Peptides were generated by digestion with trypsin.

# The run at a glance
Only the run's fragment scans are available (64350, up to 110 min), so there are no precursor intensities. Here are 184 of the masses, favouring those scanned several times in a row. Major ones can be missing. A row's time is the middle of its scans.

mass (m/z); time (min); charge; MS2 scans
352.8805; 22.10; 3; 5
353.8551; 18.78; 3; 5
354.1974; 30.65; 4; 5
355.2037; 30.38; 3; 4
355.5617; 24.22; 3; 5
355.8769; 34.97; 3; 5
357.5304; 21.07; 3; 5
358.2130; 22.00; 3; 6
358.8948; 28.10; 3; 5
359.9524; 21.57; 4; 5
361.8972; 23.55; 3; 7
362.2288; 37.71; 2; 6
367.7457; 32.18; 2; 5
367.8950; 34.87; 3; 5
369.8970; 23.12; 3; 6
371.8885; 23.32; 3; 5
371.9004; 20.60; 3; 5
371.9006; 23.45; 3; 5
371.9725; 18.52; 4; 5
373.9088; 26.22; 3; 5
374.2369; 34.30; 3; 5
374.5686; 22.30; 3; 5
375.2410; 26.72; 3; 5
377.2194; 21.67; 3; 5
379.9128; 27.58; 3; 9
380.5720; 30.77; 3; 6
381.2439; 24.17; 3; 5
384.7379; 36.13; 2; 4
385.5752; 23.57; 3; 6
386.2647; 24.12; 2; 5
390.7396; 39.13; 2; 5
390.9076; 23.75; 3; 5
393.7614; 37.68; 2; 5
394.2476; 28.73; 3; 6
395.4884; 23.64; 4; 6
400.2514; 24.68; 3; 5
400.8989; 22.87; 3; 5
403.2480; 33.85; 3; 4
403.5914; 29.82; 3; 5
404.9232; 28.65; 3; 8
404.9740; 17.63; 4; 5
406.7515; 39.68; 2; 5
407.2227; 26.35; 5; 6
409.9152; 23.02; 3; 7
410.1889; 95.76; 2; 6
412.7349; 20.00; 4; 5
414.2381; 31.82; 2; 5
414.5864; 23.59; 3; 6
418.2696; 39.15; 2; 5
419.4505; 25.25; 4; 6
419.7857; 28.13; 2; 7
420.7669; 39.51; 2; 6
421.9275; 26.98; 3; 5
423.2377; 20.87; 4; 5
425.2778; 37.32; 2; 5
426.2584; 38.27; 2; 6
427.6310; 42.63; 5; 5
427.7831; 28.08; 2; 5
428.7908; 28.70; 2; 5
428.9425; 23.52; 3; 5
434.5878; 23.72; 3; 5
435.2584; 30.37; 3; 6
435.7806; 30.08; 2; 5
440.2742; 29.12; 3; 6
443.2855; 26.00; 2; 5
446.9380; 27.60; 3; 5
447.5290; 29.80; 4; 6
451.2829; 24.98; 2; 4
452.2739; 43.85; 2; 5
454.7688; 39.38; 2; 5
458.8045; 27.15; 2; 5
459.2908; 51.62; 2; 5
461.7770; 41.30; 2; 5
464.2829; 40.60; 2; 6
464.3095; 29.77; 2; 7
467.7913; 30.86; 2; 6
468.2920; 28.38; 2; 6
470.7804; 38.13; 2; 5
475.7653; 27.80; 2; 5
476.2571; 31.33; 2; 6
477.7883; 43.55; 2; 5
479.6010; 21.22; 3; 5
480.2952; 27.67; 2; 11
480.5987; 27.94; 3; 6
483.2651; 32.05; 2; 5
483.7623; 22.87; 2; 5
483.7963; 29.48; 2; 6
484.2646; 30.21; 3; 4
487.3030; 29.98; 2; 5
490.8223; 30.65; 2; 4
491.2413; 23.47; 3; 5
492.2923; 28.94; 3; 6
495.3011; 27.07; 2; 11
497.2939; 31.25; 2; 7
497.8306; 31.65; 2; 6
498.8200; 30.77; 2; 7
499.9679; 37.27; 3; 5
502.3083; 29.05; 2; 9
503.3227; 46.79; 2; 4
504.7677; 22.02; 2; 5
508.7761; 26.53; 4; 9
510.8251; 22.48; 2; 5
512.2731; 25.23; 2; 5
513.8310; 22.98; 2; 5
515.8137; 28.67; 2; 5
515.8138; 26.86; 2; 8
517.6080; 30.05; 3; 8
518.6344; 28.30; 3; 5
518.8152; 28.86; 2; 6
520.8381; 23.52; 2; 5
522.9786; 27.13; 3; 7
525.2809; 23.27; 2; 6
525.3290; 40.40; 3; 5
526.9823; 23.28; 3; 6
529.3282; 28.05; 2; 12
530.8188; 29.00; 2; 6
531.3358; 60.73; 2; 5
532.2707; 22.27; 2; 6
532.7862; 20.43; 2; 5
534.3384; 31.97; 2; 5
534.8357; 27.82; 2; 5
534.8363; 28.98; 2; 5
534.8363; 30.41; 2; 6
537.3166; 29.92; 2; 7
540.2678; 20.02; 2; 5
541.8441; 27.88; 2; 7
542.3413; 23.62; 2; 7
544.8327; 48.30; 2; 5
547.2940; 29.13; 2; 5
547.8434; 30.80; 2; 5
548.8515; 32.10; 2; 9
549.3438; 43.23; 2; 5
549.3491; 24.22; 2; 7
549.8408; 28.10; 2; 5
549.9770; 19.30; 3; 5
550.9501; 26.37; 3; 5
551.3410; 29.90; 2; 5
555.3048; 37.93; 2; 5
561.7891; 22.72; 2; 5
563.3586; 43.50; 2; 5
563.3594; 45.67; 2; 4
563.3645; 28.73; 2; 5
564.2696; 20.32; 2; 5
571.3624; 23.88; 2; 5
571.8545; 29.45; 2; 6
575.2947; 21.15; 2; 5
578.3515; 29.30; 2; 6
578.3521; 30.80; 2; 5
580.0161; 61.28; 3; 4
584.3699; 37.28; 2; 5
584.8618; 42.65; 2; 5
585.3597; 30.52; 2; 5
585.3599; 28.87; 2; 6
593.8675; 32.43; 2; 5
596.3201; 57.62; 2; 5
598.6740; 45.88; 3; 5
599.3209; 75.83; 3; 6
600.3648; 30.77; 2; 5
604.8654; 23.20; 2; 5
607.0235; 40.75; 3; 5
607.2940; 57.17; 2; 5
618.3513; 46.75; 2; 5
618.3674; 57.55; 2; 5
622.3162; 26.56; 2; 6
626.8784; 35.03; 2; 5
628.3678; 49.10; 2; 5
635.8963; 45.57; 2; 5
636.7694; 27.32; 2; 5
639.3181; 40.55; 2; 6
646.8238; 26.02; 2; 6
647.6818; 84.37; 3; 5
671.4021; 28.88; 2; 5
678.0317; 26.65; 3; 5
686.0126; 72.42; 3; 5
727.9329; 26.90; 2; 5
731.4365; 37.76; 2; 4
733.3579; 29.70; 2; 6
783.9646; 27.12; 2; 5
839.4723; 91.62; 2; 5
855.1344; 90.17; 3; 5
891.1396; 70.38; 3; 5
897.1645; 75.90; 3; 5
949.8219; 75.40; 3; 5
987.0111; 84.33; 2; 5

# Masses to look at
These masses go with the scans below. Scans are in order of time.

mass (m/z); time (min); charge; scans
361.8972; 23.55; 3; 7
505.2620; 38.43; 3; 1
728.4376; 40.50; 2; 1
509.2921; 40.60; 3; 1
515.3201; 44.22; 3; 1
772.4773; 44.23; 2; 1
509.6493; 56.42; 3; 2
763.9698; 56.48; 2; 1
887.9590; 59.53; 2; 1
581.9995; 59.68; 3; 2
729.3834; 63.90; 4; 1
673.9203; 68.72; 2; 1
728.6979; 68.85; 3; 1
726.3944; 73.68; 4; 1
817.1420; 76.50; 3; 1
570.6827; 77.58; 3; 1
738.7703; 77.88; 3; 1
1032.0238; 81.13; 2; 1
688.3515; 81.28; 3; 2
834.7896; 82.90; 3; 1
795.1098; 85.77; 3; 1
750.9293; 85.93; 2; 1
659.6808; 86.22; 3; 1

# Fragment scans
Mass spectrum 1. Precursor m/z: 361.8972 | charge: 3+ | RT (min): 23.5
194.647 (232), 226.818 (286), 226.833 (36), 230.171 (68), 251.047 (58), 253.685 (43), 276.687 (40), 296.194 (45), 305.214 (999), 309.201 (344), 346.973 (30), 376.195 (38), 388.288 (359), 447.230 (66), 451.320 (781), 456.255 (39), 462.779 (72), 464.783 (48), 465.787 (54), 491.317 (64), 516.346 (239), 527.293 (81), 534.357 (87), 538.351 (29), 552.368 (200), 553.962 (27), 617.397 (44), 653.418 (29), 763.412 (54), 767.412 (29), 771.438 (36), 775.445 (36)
Peak annotations: -
Suggested sequence: no reliable match

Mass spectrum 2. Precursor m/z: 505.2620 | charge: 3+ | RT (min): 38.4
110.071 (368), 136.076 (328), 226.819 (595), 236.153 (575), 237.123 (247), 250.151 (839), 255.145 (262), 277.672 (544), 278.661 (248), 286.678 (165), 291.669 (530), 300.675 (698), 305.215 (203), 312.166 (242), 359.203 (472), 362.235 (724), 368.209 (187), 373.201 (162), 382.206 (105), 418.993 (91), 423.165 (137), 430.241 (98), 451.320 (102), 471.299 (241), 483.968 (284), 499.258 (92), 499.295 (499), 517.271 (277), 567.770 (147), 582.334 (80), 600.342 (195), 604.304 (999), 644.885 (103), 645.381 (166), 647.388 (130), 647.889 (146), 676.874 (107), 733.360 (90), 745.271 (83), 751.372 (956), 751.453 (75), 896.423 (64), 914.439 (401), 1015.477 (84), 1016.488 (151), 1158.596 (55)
Peak annotations:
y(4): 430.241
y(5) +S: 517.271
y(6) +S: 604.304
y(7) +F: 751.372
y(8) +Y: 914.439
y(9) +T: 1015.477
b(1) +[+304.2071]-G: 362.235
b(2) +H: 499.295
b(2)++: 250.151
b(3) +T: 600.342
b(3)++: 300.675
b(4)++ +Y: 382.206
b(6)++ +FS: 499.258
y(2)-NH3: 255.145
y(3)-NH3: 312.166
y(7)-H2O: 733.360
y(8)-H2O: 896.423
y(10)-H2O++: 567.770
b(3)-H2O: 582.334
b(3)-H2O++: 291.669
b(4)-H2O++: 373.201
a(2): 471.299
immonium H: 110.071
immonium Y: 136.076
intact tag: 305.215
Suggested sequence: [+304.2071]-GHTYFSSTGPR [0.99]

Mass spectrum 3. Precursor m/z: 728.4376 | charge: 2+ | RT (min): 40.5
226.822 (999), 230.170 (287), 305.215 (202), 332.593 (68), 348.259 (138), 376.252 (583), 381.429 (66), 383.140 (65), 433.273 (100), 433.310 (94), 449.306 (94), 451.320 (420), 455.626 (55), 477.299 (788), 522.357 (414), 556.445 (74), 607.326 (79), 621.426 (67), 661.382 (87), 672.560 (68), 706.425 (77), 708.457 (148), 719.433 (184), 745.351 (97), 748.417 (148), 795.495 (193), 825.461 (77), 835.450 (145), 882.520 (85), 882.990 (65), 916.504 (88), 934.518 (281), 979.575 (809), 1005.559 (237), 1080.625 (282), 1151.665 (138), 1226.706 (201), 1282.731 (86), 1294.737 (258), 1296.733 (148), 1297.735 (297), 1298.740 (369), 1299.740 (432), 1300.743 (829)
Peak annotations:
y(1) +K[+304.2071]: 451.320
y(2) +A: 522.357
y(3) +V: 621.426
y(4) +S: 708.457
y(5) +S: 795.495
y(6) +S: 882.520
y(7) +P: 979.575
y(8) +T: 1080.625
b(1) +[+304.2071]-A: 376.252
b(2) +T: 477.299
b(4) +PS: 661.382
b(5) +S: 748.417
b(6) +S: 835.450
b(7) +V: 934.518
b(8) +A: 1005.559
y(1)-H2O: 433.310
b(7)-H2O: 916.504
a(1): 348.259
a(2): 449.306
p-H2O++: 719.433
intact tag: 305.215
Suggested sequence: [+304.2071]-ATPSSSVAK[+304.2071] [0.99]

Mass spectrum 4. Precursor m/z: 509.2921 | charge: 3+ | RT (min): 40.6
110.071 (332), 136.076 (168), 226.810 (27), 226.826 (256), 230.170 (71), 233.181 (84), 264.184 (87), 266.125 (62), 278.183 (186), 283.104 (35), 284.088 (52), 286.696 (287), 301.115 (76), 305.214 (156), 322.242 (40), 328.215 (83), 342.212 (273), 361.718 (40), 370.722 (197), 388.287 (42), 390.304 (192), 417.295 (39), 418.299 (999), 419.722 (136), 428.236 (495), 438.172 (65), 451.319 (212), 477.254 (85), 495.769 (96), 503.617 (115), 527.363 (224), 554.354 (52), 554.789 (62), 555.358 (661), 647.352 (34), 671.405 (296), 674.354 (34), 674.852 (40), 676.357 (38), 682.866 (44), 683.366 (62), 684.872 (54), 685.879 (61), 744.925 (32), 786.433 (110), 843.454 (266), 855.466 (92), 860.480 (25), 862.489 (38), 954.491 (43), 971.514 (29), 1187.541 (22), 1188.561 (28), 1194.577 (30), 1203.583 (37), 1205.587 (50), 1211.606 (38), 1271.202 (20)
Peak annotations:
y(1) +K[+304.2071]: 451.319
y(3) +YG: 671.405
y(4) +D: 786.433
y(5) +G: 843.454
y(6) +Q: 971.514
y(7)++ +H: 554.789
b(1) +[+304.2071]-L: 418.299
b(2) +H: 555.358
b(2)++: 278.183
b(3)++ +Q: 342.212
b(4)++ +G: 370.722
b(5) +D: 855.466
b(5)++: 428.236
y(6)-NH3: 954.491
y(6)-H2O++: 477.254
b(4)-H2O++: 361.718
b(5)-NH3++: 419.722
a(1): 390.304
a(2): 527.363
p-NH3+++: 503.617
internal HQ: 266.125
internal QGD: 301.115
internal HQGD: 438.172
immonium H: 110.071
immonium Y: 136.076
intact tag: 305.214
Suggested sequence: [+304.2071]-LHQGDYGK[+304.2071] [0.99]

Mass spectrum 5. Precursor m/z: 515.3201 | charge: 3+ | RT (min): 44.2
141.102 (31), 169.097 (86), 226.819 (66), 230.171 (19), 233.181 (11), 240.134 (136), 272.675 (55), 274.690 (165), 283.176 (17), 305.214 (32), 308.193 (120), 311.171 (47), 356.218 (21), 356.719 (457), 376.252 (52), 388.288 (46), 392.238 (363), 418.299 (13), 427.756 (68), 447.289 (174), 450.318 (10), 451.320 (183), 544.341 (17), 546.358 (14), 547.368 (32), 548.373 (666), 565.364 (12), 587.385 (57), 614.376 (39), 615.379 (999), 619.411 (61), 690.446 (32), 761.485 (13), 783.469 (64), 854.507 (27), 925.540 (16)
Peak annotations:
y(1) +K[+304.2071]: 451.320
y(2) +P: 548.373
y(2)++: 274.690
y(3) +A: 619.411
y(4) +A: 690.446
y(5) +A: 761.485
b(1) +[+304.2071]-A: 376.252
b(2) +A: 447.289
b(3) +P: 544.341
b(4) +A: 615.379
b(6) +PA: 783.469
b(7) +A: 854.507
b(8) +A: 925.540
a(4): 587.385
internal AP-CO: 141.102
internal AP: 169.097
internal APA: 240.134
internal APAA: 311.171
intact tag: 305.214
Suggested sequence: [+304.2071]-AAPAPAAAAPK[+304.2071] [0.99]

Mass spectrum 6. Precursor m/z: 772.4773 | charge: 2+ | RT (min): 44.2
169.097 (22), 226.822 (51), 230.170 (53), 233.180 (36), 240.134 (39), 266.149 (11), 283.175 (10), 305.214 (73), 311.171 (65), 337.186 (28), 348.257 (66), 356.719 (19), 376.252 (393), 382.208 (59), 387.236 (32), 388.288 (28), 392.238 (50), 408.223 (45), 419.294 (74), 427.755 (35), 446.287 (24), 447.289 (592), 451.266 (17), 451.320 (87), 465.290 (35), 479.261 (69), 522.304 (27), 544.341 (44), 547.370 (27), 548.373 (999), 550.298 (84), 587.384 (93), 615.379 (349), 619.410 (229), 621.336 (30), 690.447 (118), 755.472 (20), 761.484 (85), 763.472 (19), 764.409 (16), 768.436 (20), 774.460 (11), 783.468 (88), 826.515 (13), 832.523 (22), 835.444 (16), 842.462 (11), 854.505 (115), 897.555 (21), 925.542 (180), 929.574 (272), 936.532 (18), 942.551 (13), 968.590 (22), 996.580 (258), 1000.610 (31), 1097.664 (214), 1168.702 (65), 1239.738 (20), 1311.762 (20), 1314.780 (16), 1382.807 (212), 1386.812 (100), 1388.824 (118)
The same neutral mass as scan 5, at another charge and at about the same time. Recurring here: that scan's b(6), b(7), b(8), y(1), y(2), y(3), y(4) and y(5).
Peak annotations:
y(1) +K[+304.2071]: 451.320
y(2) +P: 548.373
y(3) +A: 619.410
y(4) +A: 690.447
y(5) +A: 761.484
y(6) +A: 832.523
y(7) +P: 929.574
y(7)++: 465.290
y(8) +A: 1000.610
y(9) +P: 1097.664
y(10) +A: 1168.702
b(1) +[+304.2071]-A: 376.252
b(2) +A: 447.289
b(3) +P: 544.341
b(4) +A: 615.379
b(6) +PA: 783.468
b(7) +A: 854.505
b(8) +A: 925.542
b(9) +A: 996.580
a(1): 348.257
a(2): 419.294
a(4): 587.384
a(6): 755.472
a(7): 826.515
a(9): 968.590
p-H2O++: 763.472
internal AP: 169.097
internal APA: 240.134
internal PAP: 266.149
internal APAA: 311.171
internal APAP: 337.186
internal PAAAA: 382.208
internal PAPAA: 408.223
internal PAPAAA: 479.261
intact tag: 305.214
Suggested sequence: [+304.2071]-AAPAPAAAAPK[+304.2071] [0.99]

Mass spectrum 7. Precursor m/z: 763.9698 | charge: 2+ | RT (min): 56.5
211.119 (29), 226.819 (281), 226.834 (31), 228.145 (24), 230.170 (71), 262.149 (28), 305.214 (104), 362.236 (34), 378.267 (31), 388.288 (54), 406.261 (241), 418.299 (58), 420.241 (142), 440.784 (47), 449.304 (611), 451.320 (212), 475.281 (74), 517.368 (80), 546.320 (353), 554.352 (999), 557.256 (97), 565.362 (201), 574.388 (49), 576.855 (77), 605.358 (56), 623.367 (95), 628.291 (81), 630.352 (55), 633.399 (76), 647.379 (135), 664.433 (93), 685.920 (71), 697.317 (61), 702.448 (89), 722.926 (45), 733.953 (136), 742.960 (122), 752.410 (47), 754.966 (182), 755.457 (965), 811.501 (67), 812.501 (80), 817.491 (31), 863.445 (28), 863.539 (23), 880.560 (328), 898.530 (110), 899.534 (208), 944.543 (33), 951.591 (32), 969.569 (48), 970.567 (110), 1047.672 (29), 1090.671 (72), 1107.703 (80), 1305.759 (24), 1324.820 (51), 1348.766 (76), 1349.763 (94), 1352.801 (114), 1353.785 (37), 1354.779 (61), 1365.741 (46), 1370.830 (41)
Peak annotations:
y(2) +SR: 262.149
y(8): 880.560
y(8)++: 440.784
y(10) +AR: 1107.703
y(10)++: 554.352
b(1) +[+304.2071]-D: 420.241
b(3) +AR: 647.379
b(8)++: 576.855
b(9)++ +I: 633.399
y(8)-NH3: 863.539
y(10)-NH3: 1090.671
b(3)-NH3: 630.352
p-H2O++: 754.966
p-NH3++: 755.457
internal AR: 228.145
intact tag: 305.214
Suggested sequence: [+304.2071]-DARPPLVVISR [0.95]
Probably co-isolated: [+304.2071]-LVGQNQTYTVQEGDK[+304.2071] [z=3] - y(1) 451.320, b(2) 517.368, b(3) 574.388, y(3) 623.367, b(4) 702.448, y(4) 752.410, b(6) 944.543

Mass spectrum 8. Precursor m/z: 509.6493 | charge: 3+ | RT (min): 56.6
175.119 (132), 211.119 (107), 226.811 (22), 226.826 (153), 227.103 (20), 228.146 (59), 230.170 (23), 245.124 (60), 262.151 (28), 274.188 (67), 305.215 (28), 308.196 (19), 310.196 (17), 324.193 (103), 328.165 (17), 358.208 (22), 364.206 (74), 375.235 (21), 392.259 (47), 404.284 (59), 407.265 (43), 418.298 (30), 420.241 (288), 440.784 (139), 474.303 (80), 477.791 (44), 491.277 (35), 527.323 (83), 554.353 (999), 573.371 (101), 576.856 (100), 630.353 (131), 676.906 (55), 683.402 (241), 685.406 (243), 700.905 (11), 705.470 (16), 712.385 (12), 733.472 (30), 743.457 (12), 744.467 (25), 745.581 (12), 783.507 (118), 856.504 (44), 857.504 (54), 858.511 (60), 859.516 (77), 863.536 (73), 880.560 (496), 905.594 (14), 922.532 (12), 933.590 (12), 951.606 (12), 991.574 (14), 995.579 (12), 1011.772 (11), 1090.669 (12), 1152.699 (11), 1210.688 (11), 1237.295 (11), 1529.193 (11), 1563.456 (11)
Same neutral mass as scan 7, in a different charge state and at about the same time. Shared peaks include scan 7's b(1), b(8)++, y(2), y(8), y(8)++ and y(10)++.
Peak annotations:
y(1) +R: 175.119
y(2) +S: 262.151
y(3) +I: 375.235
y(4) +V: 474.303
y(5) +V: 573.371
y(7) +PL: 783.507
y(7)++: 392.259
y(8) +P: 880.560
y(8)++: 440.784
y(10)++ +AR: 554.353
b(1) +[+304.2071]-D: 420.241
b(2) +A: 491.277
b(3)++ +R: 324.193
b(6)++ +PPL: 477.791
b(7)++ +V: 527.323
b(8) +V: 1152.699
b(8)++: 576.856
y(2)-NH3: 245.124
y(3)-NH3: 358.208
y(8)-NH3: 863.536
y(10)-NH3: 1090.669
b(3)-NH3: 630.353
b(4)-NH3++: 364.206
internal AR: 228.146
internal PPL: 308.196
internal PPLV: 407.265
intact tag: 305.215
Suggested sequence: [+304.2071]-DARPPLVVISR [0.99]

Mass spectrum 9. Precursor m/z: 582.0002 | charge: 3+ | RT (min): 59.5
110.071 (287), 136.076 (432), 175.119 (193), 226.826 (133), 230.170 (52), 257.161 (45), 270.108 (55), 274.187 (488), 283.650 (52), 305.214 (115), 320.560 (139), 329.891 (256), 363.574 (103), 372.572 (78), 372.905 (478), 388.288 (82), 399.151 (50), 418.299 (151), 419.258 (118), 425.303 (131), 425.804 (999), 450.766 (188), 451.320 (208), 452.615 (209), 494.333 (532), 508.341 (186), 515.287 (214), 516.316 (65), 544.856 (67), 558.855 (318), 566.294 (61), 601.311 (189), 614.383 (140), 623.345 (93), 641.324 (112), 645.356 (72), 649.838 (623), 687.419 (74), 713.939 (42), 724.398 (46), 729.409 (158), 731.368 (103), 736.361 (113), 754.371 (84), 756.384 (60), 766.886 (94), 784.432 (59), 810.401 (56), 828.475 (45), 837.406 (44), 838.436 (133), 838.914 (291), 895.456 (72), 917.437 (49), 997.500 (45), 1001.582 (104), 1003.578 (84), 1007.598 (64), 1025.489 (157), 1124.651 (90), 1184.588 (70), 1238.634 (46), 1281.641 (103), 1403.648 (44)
Peak annotations:
y(1) +K[+304.2071]: 451.320
y(2) +G: 508.341
b(1) +[+304.2071]-N: 419.258
b(3) +GF: 623.345
b(4) +T: 724.398
b(5) +N: 838.436
y(7)-NH3: 1003.578
intact tag: 305.214
Suggested sequence: [+304.2071]-NGFTNVEAVGK[+304.2071] [0.80]
Probably co-isolated: [+304.2071]-NM[+15.9949]STYVDYK[+304.2071] [z=3] - b(2) 566.294, y(2) 614.383, y(3) 729.409, b(4) 754.371, y(4) 828.475, b(5) 917.437

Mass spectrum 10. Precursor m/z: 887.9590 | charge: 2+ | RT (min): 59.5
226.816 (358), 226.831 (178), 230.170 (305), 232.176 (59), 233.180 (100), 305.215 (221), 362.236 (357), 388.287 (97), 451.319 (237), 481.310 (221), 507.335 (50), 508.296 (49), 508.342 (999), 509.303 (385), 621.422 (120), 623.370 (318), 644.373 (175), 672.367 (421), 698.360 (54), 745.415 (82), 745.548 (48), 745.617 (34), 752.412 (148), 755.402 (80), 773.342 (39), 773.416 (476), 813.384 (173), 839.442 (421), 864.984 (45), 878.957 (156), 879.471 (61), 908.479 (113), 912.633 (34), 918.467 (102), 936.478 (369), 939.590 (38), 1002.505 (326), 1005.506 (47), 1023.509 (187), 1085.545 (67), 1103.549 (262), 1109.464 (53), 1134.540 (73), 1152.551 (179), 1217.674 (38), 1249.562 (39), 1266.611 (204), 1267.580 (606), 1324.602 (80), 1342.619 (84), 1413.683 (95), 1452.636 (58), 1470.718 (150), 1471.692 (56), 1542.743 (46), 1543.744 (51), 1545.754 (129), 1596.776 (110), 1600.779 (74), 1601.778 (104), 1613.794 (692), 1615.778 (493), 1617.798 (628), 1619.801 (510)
Peak annotations:
y(1) +K[+304.2071]: 451.319
y(2) +G: 508.342
y(3) +D: 623.370
y(4) +E: 752.412
y(5) +S: 839.442
y(6) +Y: 1002.505
y(7) +T: 1103.549
y(8) +Y: 1266.611
y(9) +F: 1413.683
b(1) +[+304.2071]-G: 362.236
b(2) +F: 509.303
b(3) +Y: 672.367
b(4) +T: 773.416
b(5) +Y: 936.478
b(6) +S: 1023.509
b(7) +E: 1152.551
b(8) +D: 1267.580
b(9) +G: 1324.602
y(7)-H2O: 1085.545
b(4)-H2O: 755.402
b(5)-H2O: 918.467
b(6)-H2O: 1005.506
b(7)-H2O: 1134.540
b(8)-H2O: 1249.562
a(2): 481.310
a(3): 644.373
a(4): 745.415
a(5): 908.479
p-H2O++: 878.957
intact tag: 305.215
Suggested sequence: [+304.2071]-GFYTYSEDGK[+304.2071] [0.99]

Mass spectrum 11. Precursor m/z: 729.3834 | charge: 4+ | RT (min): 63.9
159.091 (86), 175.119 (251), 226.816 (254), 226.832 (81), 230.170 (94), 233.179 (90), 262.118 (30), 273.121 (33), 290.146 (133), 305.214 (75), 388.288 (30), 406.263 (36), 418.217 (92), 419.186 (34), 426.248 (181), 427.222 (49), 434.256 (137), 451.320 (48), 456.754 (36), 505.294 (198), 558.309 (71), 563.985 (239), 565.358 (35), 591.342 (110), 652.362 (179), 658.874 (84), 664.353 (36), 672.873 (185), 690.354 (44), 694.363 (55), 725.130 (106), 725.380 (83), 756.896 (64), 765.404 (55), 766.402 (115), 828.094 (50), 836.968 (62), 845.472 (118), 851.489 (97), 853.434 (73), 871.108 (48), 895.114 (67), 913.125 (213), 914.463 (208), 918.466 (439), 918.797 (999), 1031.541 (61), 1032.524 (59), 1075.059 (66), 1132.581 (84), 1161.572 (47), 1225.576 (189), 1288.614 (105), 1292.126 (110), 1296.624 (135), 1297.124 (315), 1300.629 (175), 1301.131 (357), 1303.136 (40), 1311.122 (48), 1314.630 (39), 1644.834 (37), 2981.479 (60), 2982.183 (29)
Peak annotations:
y(1) +R: 175.119
y(2) +D: 290.146
y(3) +E: 419.186
y(4) +K[+304.2071]: 851.489
y(4)++: 426.248
y(8)++: 845.472
y(8)+++: 563.985
y(10)+++ +WD: 664.353
y(11)++ +A: 1031.541
y(12)++ +S: 1075.059
b(1) +[+304.2071]-E: 434.256
b(2) +A: 505.294
b(3) +F: 652.362
b(4) +N: 766.402
b(5) +S: 853.434
b(8) +AWD: 1225.576
b(12)++: 1032.524
y(2)-NH3: 273.121
a(1): 406.263
p-NH3++++: 725.130
immonium W: 159.091
intact tag: 305.214
p-NH3++++ M+1: 725.380
Suggested sequence: [+304.2071]-EAFNSAWDQYK[+304.2071]DK[+304.2071]EDR [0.99]

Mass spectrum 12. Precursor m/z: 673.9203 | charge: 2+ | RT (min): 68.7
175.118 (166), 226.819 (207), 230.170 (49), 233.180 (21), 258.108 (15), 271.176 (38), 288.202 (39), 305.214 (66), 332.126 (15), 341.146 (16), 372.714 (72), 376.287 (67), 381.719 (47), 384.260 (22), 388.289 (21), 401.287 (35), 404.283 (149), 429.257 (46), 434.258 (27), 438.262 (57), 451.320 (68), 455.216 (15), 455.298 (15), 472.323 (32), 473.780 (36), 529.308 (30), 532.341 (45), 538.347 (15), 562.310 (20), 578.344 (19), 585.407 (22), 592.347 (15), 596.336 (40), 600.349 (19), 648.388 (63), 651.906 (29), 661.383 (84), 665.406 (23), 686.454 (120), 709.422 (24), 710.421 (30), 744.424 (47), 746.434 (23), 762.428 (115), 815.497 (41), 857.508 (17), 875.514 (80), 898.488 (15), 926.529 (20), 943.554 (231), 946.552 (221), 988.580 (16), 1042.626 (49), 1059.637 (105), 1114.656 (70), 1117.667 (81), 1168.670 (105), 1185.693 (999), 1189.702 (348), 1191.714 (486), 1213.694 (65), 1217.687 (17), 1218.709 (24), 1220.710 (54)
Peak annotations:
y(1) +R: 175.118
y(2) +I: 288.202
y(3) +I: 401.287
y(4) +A: 472.323
y(5) +I: 585.407
y(6) +T: 686.454
y(7) +E: 815.497
y(8) +Q: 943.554
b(1) +[+304.2071]-V: 404.283
b(2) +Q: 532.341
b(3) +E: 661.383
b(4) +T: 762.428
b(5) +I: 875.514
b(6) +A: 946.552
b(7) +I: 1059.637
y(2)-NH3: 271.176
y(3)-NH3: 384.260
y(4)-NH3: 455.298
y(8)-NH3: 926.529
b(4)-H2O: 744.424
b(5)-H2O: 857.508
a(1): 376.287
p-NH3++: 665.406
intact tag: 305.214
Suggested sequence: [+304.2071]-VQETIAIIR [0.99]

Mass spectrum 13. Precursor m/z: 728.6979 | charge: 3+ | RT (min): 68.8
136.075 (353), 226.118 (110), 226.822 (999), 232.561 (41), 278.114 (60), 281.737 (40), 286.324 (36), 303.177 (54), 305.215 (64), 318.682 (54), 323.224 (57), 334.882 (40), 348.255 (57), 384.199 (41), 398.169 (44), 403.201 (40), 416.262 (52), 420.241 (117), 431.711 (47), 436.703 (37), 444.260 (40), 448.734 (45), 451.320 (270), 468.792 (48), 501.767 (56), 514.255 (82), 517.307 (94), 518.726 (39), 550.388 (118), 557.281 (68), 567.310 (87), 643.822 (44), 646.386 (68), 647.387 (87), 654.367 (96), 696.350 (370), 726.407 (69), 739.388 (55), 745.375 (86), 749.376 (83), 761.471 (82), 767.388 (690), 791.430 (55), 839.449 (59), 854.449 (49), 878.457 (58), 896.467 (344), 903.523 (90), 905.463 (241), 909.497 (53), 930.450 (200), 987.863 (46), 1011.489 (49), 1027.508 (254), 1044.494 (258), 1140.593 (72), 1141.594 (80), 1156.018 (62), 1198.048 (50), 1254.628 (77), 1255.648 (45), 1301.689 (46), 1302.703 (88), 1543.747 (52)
Peak annotations:
y(2) +QR: 303.177
y(3) +L: 416.262
y(4) +T: 517.307
y(5) +H: 654.367
y(7) +NA: 839.449
y(8) +G: 896.467
y(8)++: 448.734
y(9) +M: 1027.508
y(9)++: 514.255
y(10) +L: 1140.593
y(11) +N: 1254.628
b(1) +[+304.2071]-D: 420.241
b(2) +F: 567.310
b(3) +E: 696.350
b(4) +A: 767.388
b(5) +Y: 930.450
b(6) +N: 1044.494
y(5)-H2O++: 318.682
y(8)-H2O: 878.457
b(4)-H2O: 749.376
a(4): 739.388
internal YN: 278.114
immonium Y: 136.075
intact tag: 305.215
y(10) M+1: 1141.594
Suggested sequence: [+304.2071]-DFEAYNLMGNAHTLQR [0.99]

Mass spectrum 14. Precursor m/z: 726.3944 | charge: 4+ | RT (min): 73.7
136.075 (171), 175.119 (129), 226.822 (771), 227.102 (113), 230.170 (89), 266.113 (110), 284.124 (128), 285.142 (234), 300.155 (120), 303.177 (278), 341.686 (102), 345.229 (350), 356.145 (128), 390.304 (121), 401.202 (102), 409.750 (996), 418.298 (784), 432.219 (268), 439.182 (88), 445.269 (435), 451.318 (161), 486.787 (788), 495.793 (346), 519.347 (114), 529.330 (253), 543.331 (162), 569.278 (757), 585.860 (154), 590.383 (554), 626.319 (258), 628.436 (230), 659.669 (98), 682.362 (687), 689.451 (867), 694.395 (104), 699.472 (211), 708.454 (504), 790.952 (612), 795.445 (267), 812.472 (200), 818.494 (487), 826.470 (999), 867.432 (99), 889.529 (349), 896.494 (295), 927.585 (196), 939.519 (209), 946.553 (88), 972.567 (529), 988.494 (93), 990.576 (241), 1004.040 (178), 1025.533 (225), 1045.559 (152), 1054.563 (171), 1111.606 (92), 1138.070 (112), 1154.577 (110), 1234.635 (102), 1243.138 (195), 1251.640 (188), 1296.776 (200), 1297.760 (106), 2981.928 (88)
Peak annotations:
y(1) +R: 175.119
y(2) +Q: 303.177
y(3) +E: 432.219
y(4) +H: 569.278
y(4)++: 285.142
y(5) +L: 682.362
y(5)++: 341.686
y(6) +L: 795.445
y(7) +T: 896.494
y(8) +E: 1025.533
y(9) +E: 1154.577
y(10) +P: 1251.640
y(10)++: 626.319
y(17)++: 988.494
y(20)++ +ALD: 1138.070
y(22)++ +PL: 1243.138
b(1) +[+304.2071]-L: 418.298
b(3) +PL: 628.436
b(4) +A: 699.472
b(6) +LD: 927.585
b(8)++ +SR: 585.860
b(12)++: 790.952
b(13)++ +A: 826.470
b(15)++ +PE: 939.519
b(16)++ +E: 1004.040
b(17)++ +T: 1054.563
y(22)-NH3++: 1234.635
b(17)-H2O++: 1045.559
a(1): 390.304
internal PE: 227.102
internal ALD: 300.155
internal PEE: 356.145
Suggested sequence: [+304.2071]-LPLALDSRPPSEAPEETLLHEQR [0.99]

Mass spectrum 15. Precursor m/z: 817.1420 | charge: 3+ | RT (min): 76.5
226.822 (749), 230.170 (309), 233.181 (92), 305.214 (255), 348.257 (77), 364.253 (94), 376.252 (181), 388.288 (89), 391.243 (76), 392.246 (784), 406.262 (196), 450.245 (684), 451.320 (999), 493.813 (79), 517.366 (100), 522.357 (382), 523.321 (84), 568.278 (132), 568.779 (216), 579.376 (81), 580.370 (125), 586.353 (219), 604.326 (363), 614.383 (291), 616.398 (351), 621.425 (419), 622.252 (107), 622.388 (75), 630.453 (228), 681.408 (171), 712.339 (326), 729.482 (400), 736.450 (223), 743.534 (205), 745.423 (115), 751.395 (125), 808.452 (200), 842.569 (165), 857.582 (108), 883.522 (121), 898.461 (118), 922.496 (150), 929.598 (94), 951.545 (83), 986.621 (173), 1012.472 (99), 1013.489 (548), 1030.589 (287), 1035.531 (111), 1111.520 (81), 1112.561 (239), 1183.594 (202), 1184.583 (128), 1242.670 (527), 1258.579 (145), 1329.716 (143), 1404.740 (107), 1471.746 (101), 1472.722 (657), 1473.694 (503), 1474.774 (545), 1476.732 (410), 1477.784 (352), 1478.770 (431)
Peak annotations:
y(1) +K[+304.2071]: 451.320
y(2) +E: 580.370
y(3) +T: 681.408
y(6) +AAQ: 951.545
b(2) +[+304.2071]-VI: 517.366
b(3) +L: 630.453
b(4) +L: 743.534
b(5) +N: 857.582
b(6) +E: 986.621
intact tag: 305.214
Suggested sequence: [+304.2071]-VILLNEQGEVVAAQTEK[+304.2071] [0.90]
Probably co-isolated: [+304.2071]-SPDFFDVAK[+304.2071] [z=2] - y(2) 522.357, b(3) 604.326, y(3) 621.425, y(4) 736.450, b(4) 751.395, y(5) 883.522, b(5) 898.461, b(6) 1013.489, y(6) 1030.589, b(7) 1112.561, b(8) 1183.594, y(8) 1242.670

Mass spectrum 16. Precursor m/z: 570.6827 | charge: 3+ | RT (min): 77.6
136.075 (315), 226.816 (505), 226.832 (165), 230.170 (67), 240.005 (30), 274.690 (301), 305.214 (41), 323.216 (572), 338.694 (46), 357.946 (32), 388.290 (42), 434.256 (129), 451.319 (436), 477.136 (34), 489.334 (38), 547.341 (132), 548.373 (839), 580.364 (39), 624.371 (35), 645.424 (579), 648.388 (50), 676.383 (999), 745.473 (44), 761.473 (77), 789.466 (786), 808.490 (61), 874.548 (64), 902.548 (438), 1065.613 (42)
Peak annotations:
y(1) +K[+304.2071]: 451.319
y(2) +P: 548.373
y(2)++: 274.690
y(3) +P: 645.424
y(3)++: 323.216
y(4) +Y: 808.490
b(1) +[+304.2071]-E: 434.256
b(2) +I: 547.341
b(3) +E: 676.383
b(4) +I: 789.466
b(5) +L: 902.548
b(6) +Y: 1065.613
a(3): 648.388
a(4): 761.473
immonium Y: 136.075
intact tag: 305.214
Suggested sequence: [+304.2071]-EIEILYPPK[+304.2071] [0.99]

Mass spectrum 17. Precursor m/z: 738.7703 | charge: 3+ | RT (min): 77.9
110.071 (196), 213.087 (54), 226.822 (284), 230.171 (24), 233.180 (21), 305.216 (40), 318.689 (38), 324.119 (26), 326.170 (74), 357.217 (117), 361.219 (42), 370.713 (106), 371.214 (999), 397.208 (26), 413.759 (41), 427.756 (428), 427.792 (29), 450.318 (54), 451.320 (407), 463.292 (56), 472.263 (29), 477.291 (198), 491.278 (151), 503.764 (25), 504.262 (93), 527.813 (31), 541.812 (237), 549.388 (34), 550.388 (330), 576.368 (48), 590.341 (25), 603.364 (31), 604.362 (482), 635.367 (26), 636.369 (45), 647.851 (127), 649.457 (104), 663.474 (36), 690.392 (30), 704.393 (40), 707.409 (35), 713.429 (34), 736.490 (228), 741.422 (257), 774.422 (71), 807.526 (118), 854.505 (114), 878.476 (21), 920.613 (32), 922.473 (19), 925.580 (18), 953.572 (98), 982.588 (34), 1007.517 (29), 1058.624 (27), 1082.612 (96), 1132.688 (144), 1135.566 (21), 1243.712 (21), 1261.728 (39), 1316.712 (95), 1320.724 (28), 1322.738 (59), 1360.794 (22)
Peak annotations:
y(1) +K[+304.2071]: 451.320
y(2) +V: 550.388
y(3) +V: 649.457
y(4) +S: 736.490
y(5) +A: 807.526
y(6) +L: 920.613
y(8) +PD: 1132.688
y(9) +E: 1261.728
y(10) +V: 1360.794
b(2) +[+304.2071]-GE: 491.278
b(3) +I: 604.362
b(4) +H: 741.422
b(4)++: 371.214
b(5) +I: 854.505
b(5)++: 427.756
b(6) +V: 953.572
b(6)++: 477.291
b(7) +E: 1082.612
b(7)++: 541.812
b(8)++ +P: 590.341
b(9)++ +D: 647.851
b(10)++ +L: 704.393
y(9)-H2O: 1243.712
b(12)-H2O++: 774.422
a(3): 576.368
a(4): 713.429
a(6): 925.580
internal PD: 213.087
internal VEP: 326.170
internal PDLA: 397.208
immonium H: 110.071
intact tag: 305.216
Suggested sequence: [+304.2071]-GEIHIVEPDLASVVK[+304.2071] [0.99]
Probably co-isolated: [+304.2071]-ALM[+15.9949]AGNEQVGFDLVK[+304.2071] [z=3] - b(3) 636.369, y(3) 663.474, b(4) 707.409, b(6) 878.476, y(6) 982.588, b(7) 1007.517, b(8) 1135.566

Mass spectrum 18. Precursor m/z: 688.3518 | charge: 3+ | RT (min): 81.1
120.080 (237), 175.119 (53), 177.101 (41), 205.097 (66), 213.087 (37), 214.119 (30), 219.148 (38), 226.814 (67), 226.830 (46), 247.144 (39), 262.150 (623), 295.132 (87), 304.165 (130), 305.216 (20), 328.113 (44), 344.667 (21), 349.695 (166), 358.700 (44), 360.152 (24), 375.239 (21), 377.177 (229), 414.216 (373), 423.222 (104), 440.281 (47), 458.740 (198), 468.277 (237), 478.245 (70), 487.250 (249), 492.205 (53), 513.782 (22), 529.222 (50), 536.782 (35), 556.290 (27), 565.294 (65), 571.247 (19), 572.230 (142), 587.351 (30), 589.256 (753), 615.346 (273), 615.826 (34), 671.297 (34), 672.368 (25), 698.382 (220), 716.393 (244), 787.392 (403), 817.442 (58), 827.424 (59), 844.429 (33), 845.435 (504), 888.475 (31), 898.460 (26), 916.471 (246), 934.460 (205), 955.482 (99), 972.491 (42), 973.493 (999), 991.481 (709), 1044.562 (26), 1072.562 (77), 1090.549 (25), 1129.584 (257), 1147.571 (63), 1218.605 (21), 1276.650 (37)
Peak annotations:
y(1) +R: 175.119
y(2) +S: 262.150
y(3) +D: 377.177
y(4) +D: 492.205
y(5) +P: 589.256
y(5)++: 295.132
y(6)++ +V: 344.667
y(7) +V: 787.392
y(8) +F: 934.460
y(9) +G: 991.481
y(10) +V: 1090.549
y(11) +G: 1147.571
y(12) +A: 1218.605
b(1) +[+304.2071]-Y: 468.277
b(2) +F: 615.346
b(3) +T: 716.393
b(4) +E: 845.435
b(5) +A: 916.471
b(6) +G: 973.493
b(7) +V: 1072.562
b(8) +G: 1129.584
b(9) +F: 1276.650
y(3)-NH3: 360.152
y(5)-H2O: 571.247
y(5)-NH3: 572.230
y(6)-NH3: 671.297
b(3)-H2O: 698.382
b(4)-H2O: 827.424
b(5)-H2O: 898.460
b(6)-H2O: 955.482
a(1): 440.281
a(2): 587.351
a(4): 817.442
a(5): 888.475
a(7): 1044.562
internal GF-CO: 177.101
internal GF: 205.097
internal PD: 213.087
internal GVG: 214.119
internal FV-CO: 219.148
internal FV: 247.144
internal VGF: 304.165
internal PDD: 328.113
immonium F: 120.080
intact tag: 305.216
Suggested sequence: [+304.2071]-YFTEAGVGFVVPDDSR [0.99]

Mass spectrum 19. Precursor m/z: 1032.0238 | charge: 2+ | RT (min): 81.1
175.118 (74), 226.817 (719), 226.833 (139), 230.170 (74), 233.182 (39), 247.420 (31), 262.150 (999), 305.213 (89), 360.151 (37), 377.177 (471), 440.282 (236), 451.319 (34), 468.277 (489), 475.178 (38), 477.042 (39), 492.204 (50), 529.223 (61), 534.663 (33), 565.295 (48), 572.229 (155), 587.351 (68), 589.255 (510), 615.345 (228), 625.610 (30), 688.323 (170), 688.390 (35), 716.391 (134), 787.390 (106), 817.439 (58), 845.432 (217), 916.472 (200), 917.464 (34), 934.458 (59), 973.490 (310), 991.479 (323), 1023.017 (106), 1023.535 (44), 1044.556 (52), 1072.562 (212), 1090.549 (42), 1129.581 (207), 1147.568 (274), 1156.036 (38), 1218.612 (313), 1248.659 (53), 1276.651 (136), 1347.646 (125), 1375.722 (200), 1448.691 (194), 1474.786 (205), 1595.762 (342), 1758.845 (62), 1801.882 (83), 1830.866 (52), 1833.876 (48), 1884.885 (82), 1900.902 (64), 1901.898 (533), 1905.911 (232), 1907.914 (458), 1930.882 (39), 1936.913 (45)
Same neutral mass as scan 18, at another charge and at about the same time. Recurring here: scan 18's y(4), y(5), y(7), y(8), y(9), y(10), y(11) and y(12).
Peak annotations:
y(1) +R: 175.118
y(2) +S: 262.150
y(3) +D: 377.177
y(4) +D: 492.204
y(5) +P: 589.255
y(6) +V: 688.323
y(7) +V: 787.390
y(8) +F: 934.458
y(9) +G: 991.479
y(10) +V: 1090.549
y(11) +G: 1147.568
y(12) +A: 1218.612
y(13) +E: 1347.646
y(14) +T: 1448.691
y(15) +F: 1595.762
b(1) +[+304.2071]-Y: 468.277
b(2) +F: 615.345
b(3) +T: 716.391
b(4) +E: 845.432
b(5) +A: 916.472
b(6) +G: 973.490
b(7) +V: 1072.562
b(8) +G: 1129.581
b(9) +F: 1276.651
b(10) +V: 1375.722
b(11) +V: 1474.786
b(14) +PDD: 1801.882
y(3)-NH3: 360.151
y(4)-NH3: 475.178
y(5)-NH3: 572.229
a(1): 440.282
a(2): 587.351
a(3): 688.390
a(4): 817.439
a(9): 1248.659
p-H2O++: 1023.017
intact tag: 305.213
Suggested sequence: [+304.2071]-YFTEAGVGFVVPDDSR [0.99]

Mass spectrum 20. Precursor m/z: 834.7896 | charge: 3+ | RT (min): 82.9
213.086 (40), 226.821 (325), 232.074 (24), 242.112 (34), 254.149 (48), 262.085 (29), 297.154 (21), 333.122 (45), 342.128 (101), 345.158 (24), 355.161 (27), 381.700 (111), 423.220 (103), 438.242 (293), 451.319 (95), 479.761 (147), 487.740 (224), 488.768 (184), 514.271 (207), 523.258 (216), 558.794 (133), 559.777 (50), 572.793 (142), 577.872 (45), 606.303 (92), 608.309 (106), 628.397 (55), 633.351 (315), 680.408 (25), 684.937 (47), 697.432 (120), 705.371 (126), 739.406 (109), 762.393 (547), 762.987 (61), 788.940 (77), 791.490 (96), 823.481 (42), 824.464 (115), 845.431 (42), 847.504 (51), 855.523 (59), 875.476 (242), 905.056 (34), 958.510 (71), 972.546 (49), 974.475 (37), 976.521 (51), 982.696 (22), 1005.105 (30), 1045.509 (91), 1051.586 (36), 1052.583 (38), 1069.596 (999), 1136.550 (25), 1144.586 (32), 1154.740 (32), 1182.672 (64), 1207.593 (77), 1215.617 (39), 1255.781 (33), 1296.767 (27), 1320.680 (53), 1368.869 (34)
Peak annotations:
y(7): 697.432
y(10) +SST: 972.546
y(11) +P: 1069.596
y(12) +I: 1182.672
b(3) +[+304.2071]-GED: 606.303
b(4) +V: 705.371
b(5) +G: 762.393
b(6) +I: 875.476
b(7) +T: 976.521
b(8) +C[+57.0215]: 1136.550
b(9) +A: 1207.593
b(10) +L: 1320.680
y(7)-NH3: 680.408
y(11)-H2O: 1051.586
b(7)-H2O: 958.510
internal PGV: 254.149
internal TC[+57.0215]A: 333.122
internal C[+57.0215]AL: 345.158
y(11)-H2O M+1: 1052.583
Suggested sequence: [+304.2071]-GEDVGITC[+57.0215]ALIPSSTPGVVLGR [0.99]

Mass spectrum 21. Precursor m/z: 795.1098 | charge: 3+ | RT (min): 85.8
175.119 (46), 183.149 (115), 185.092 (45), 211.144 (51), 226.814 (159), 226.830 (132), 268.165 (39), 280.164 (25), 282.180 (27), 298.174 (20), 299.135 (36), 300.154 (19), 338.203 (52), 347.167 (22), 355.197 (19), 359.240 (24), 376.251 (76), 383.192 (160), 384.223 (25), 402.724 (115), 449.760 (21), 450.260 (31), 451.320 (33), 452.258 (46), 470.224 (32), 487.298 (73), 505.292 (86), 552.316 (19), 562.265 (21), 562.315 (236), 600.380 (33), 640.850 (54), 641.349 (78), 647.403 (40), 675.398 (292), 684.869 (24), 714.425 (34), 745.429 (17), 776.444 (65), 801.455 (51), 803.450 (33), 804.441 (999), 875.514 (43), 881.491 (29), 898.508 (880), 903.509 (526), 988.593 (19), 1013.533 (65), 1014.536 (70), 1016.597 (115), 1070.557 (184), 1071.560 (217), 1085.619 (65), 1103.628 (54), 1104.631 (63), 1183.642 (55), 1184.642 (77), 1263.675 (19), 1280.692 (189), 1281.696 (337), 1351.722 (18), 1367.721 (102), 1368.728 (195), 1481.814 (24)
Peak annotations:
y(1) +R: 175.119
y(3) +LA: 359.240
y(5) +GA: 487.298
y(6) +L: 600.380
y(7) +N: 714.425
y(8) +S: 801.455
y(9) +P: 898.508
y(9)++: 449.760
y(10) +D: 1013.533
y(11) +G: 1070.557
y(12) +L: 1183.642
y(13) +P: 1280.692
y(13)++: 640.850
y(14) +S: 1367.721
b(1) +[+304.2071]-A: 376.251
b(2) +E: 505.292
b(3) +G: 562.315
b(4) +L: 675.398
b(5) +E: 804.441
b(6) +V: 903.509
b(7) +I: 1016.597
b(8) +S: 1103.628
y(13)-NH3: 1263.675
b(8)-H2O: 1085.619
a(4): 647.403
a(5): 776.444
a(6): 875.514
a(7): 988.593
internal PL-CO: 183.149
internal SP: 185.092
internal PL: 211.144
internal PLG: 268.165
internal ISP-H2O: 280.164
internal ISP: 298.174
internal PSN: 299.135
internal EGL: 300.154
internal SPLG: 355.197
internal PLGD: 383.192
y(13)++ M+1: 641.349
y(10) M+1: 1014.536
y(11) M+1: 1071.560
b(8) M+1: 1104.631
y(12) M+1: 1184.642
Suggested sequence: [+304.2071]-AEGLEVISPLGDPSNLGALAR [0.99]

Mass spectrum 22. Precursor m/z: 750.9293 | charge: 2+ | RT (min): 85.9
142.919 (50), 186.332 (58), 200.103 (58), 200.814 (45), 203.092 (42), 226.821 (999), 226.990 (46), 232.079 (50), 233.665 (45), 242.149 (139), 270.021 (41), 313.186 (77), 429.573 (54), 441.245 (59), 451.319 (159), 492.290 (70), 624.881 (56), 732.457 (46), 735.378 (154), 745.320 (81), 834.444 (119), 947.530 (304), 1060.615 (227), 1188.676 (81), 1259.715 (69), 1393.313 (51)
Peak annotations:
y(4): 492.290
y(6) +NE: 735.378
y(7) +V: 834.444
y(8) +L: 947.530
y(9) +I: 1060.615
y(10) +Q: 1188.676
y(11) +A: 1259.715
b(3) +AGI: 242.149
b(4) +A: 313.186
b(5) +Q: 441.245
internal AQ: 200.103
Suggested sequence: AGIAQILVNEGFIR [0.99]

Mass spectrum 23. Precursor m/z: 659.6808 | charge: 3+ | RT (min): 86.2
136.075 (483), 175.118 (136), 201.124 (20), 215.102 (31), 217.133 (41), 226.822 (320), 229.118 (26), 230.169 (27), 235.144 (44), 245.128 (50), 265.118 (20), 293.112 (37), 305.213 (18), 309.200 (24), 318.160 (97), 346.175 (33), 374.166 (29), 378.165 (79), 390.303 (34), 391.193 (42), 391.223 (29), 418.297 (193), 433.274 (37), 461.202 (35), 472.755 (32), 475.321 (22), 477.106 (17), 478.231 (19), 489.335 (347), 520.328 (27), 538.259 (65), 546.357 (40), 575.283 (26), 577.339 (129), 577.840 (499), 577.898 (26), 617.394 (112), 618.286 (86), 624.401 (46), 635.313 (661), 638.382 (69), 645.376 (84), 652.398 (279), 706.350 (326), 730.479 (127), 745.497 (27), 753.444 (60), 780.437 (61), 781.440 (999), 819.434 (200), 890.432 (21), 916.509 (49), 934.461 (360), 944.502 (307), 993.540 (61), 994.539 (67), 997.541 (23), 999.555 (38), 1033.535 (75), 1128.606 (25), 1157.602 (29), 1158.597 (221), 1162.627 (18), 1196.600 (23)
Peak annotations:
y(1) +R: 175.118
y(3) +TD: 391.193
y(4) +F: 538.259
y(5) +P: 635.313
y(5)++: 318.160
y(6) +A: 706.350
y(7) +L: 819.434
y(8) +D: 934.461
y(9) +V: 1033.535
y(10) +Y: 1196.600
b(1) +[+304.2071]-L: 418.297
b(2) +A: 489.335
b(3) +Y: 652.398
b(4) +E: 781.440
b(5) +Y: 944.502
b(7) +VD: 1158.597
y(3)-NH3: 374.166
y(5)-NH3: 618.286
a(1): 390.303
a(3): 624.401
a(4): 753.444
a(5): 916.509
internal DL-CO: 201.124
internal VD: 215.102
internal PF-CO: 217.133
internal DL: 229.118
internal PF: 245.128
internal YE-CO: 265.118
internal YE: 293.112
internal PFT: 346.175
internal YVD: 378.165
internal PFTD: 461.202
immonium Y: 136.075
intact tag: 305.213
Suggested sequence: [+304.2071]-LAYEYVDLAPFTDR [0.99]

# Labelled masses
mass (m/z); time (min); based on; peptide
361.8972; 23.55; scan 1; unknown
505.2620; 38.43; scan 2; [+304.2071]-GHTYFSSTGPR
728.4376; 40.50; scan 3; [+304.2071]-ATPSSSVAK[+304.2071]
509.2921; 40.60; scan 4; [+304.2071]-LHQGDYGK[+304.2071]
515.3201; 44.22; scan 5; [+304.2071]-AAPAPAAAAPK[+304.2071]
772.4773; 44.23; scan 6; [+304.2071]-AAPAPAAAAPK[+304.2071]
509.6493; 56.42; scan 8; [+304.2071]-DARPPLVVISR
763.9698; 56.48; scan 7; [+304.2071]-DARPPLVVISR
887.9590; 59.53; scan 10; [+304.2071]-GFYTYSEDGK[+304.2071]
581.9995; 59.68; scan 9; [+304.2071]-NGFTNVEAVGK[+304.2071] (uncertain)
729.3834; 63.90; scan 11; [+304.2071]-EAFNSAWDQYK[+304.2071]DK[+304.2071]EDR
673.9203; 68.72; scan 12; [+304.2071]-VQETIAIIR
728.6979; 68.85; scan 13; [+304.2071]-DFEAYNLMGNAHTLQR
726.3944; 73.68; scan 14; [+304.2071]-LPLALDSRPPSEAPEETLLHEQR
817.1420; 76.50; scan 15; [+304.2071]-VILLNEQGEVVAAQTEK[+304.2071]
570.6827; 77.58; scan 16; [+304.2071]-EIEILYPPK[+304.2071]
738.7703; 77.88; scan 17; [+304.2071]-GEIHIVEPDLASVVK[+304.2071]
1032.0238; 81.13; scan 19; [+304.2071]-YFTEAGVGFVVPDDSR
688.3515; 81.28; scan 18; [+304.2071]-YFTEAGVGFVVPDDSR
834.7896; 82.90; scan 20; [+304.2071]-GEDVGITC[+57.0215]ALIPSSTPGVVLGR
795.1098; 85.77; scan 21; [+304.2071]-AEGLEVISPLGDPSNLGALAR
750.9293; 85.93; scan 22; AGIAQILVNEGFIR
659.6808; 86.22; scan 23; [+304.2071]-LAYEYVDLAPFTDR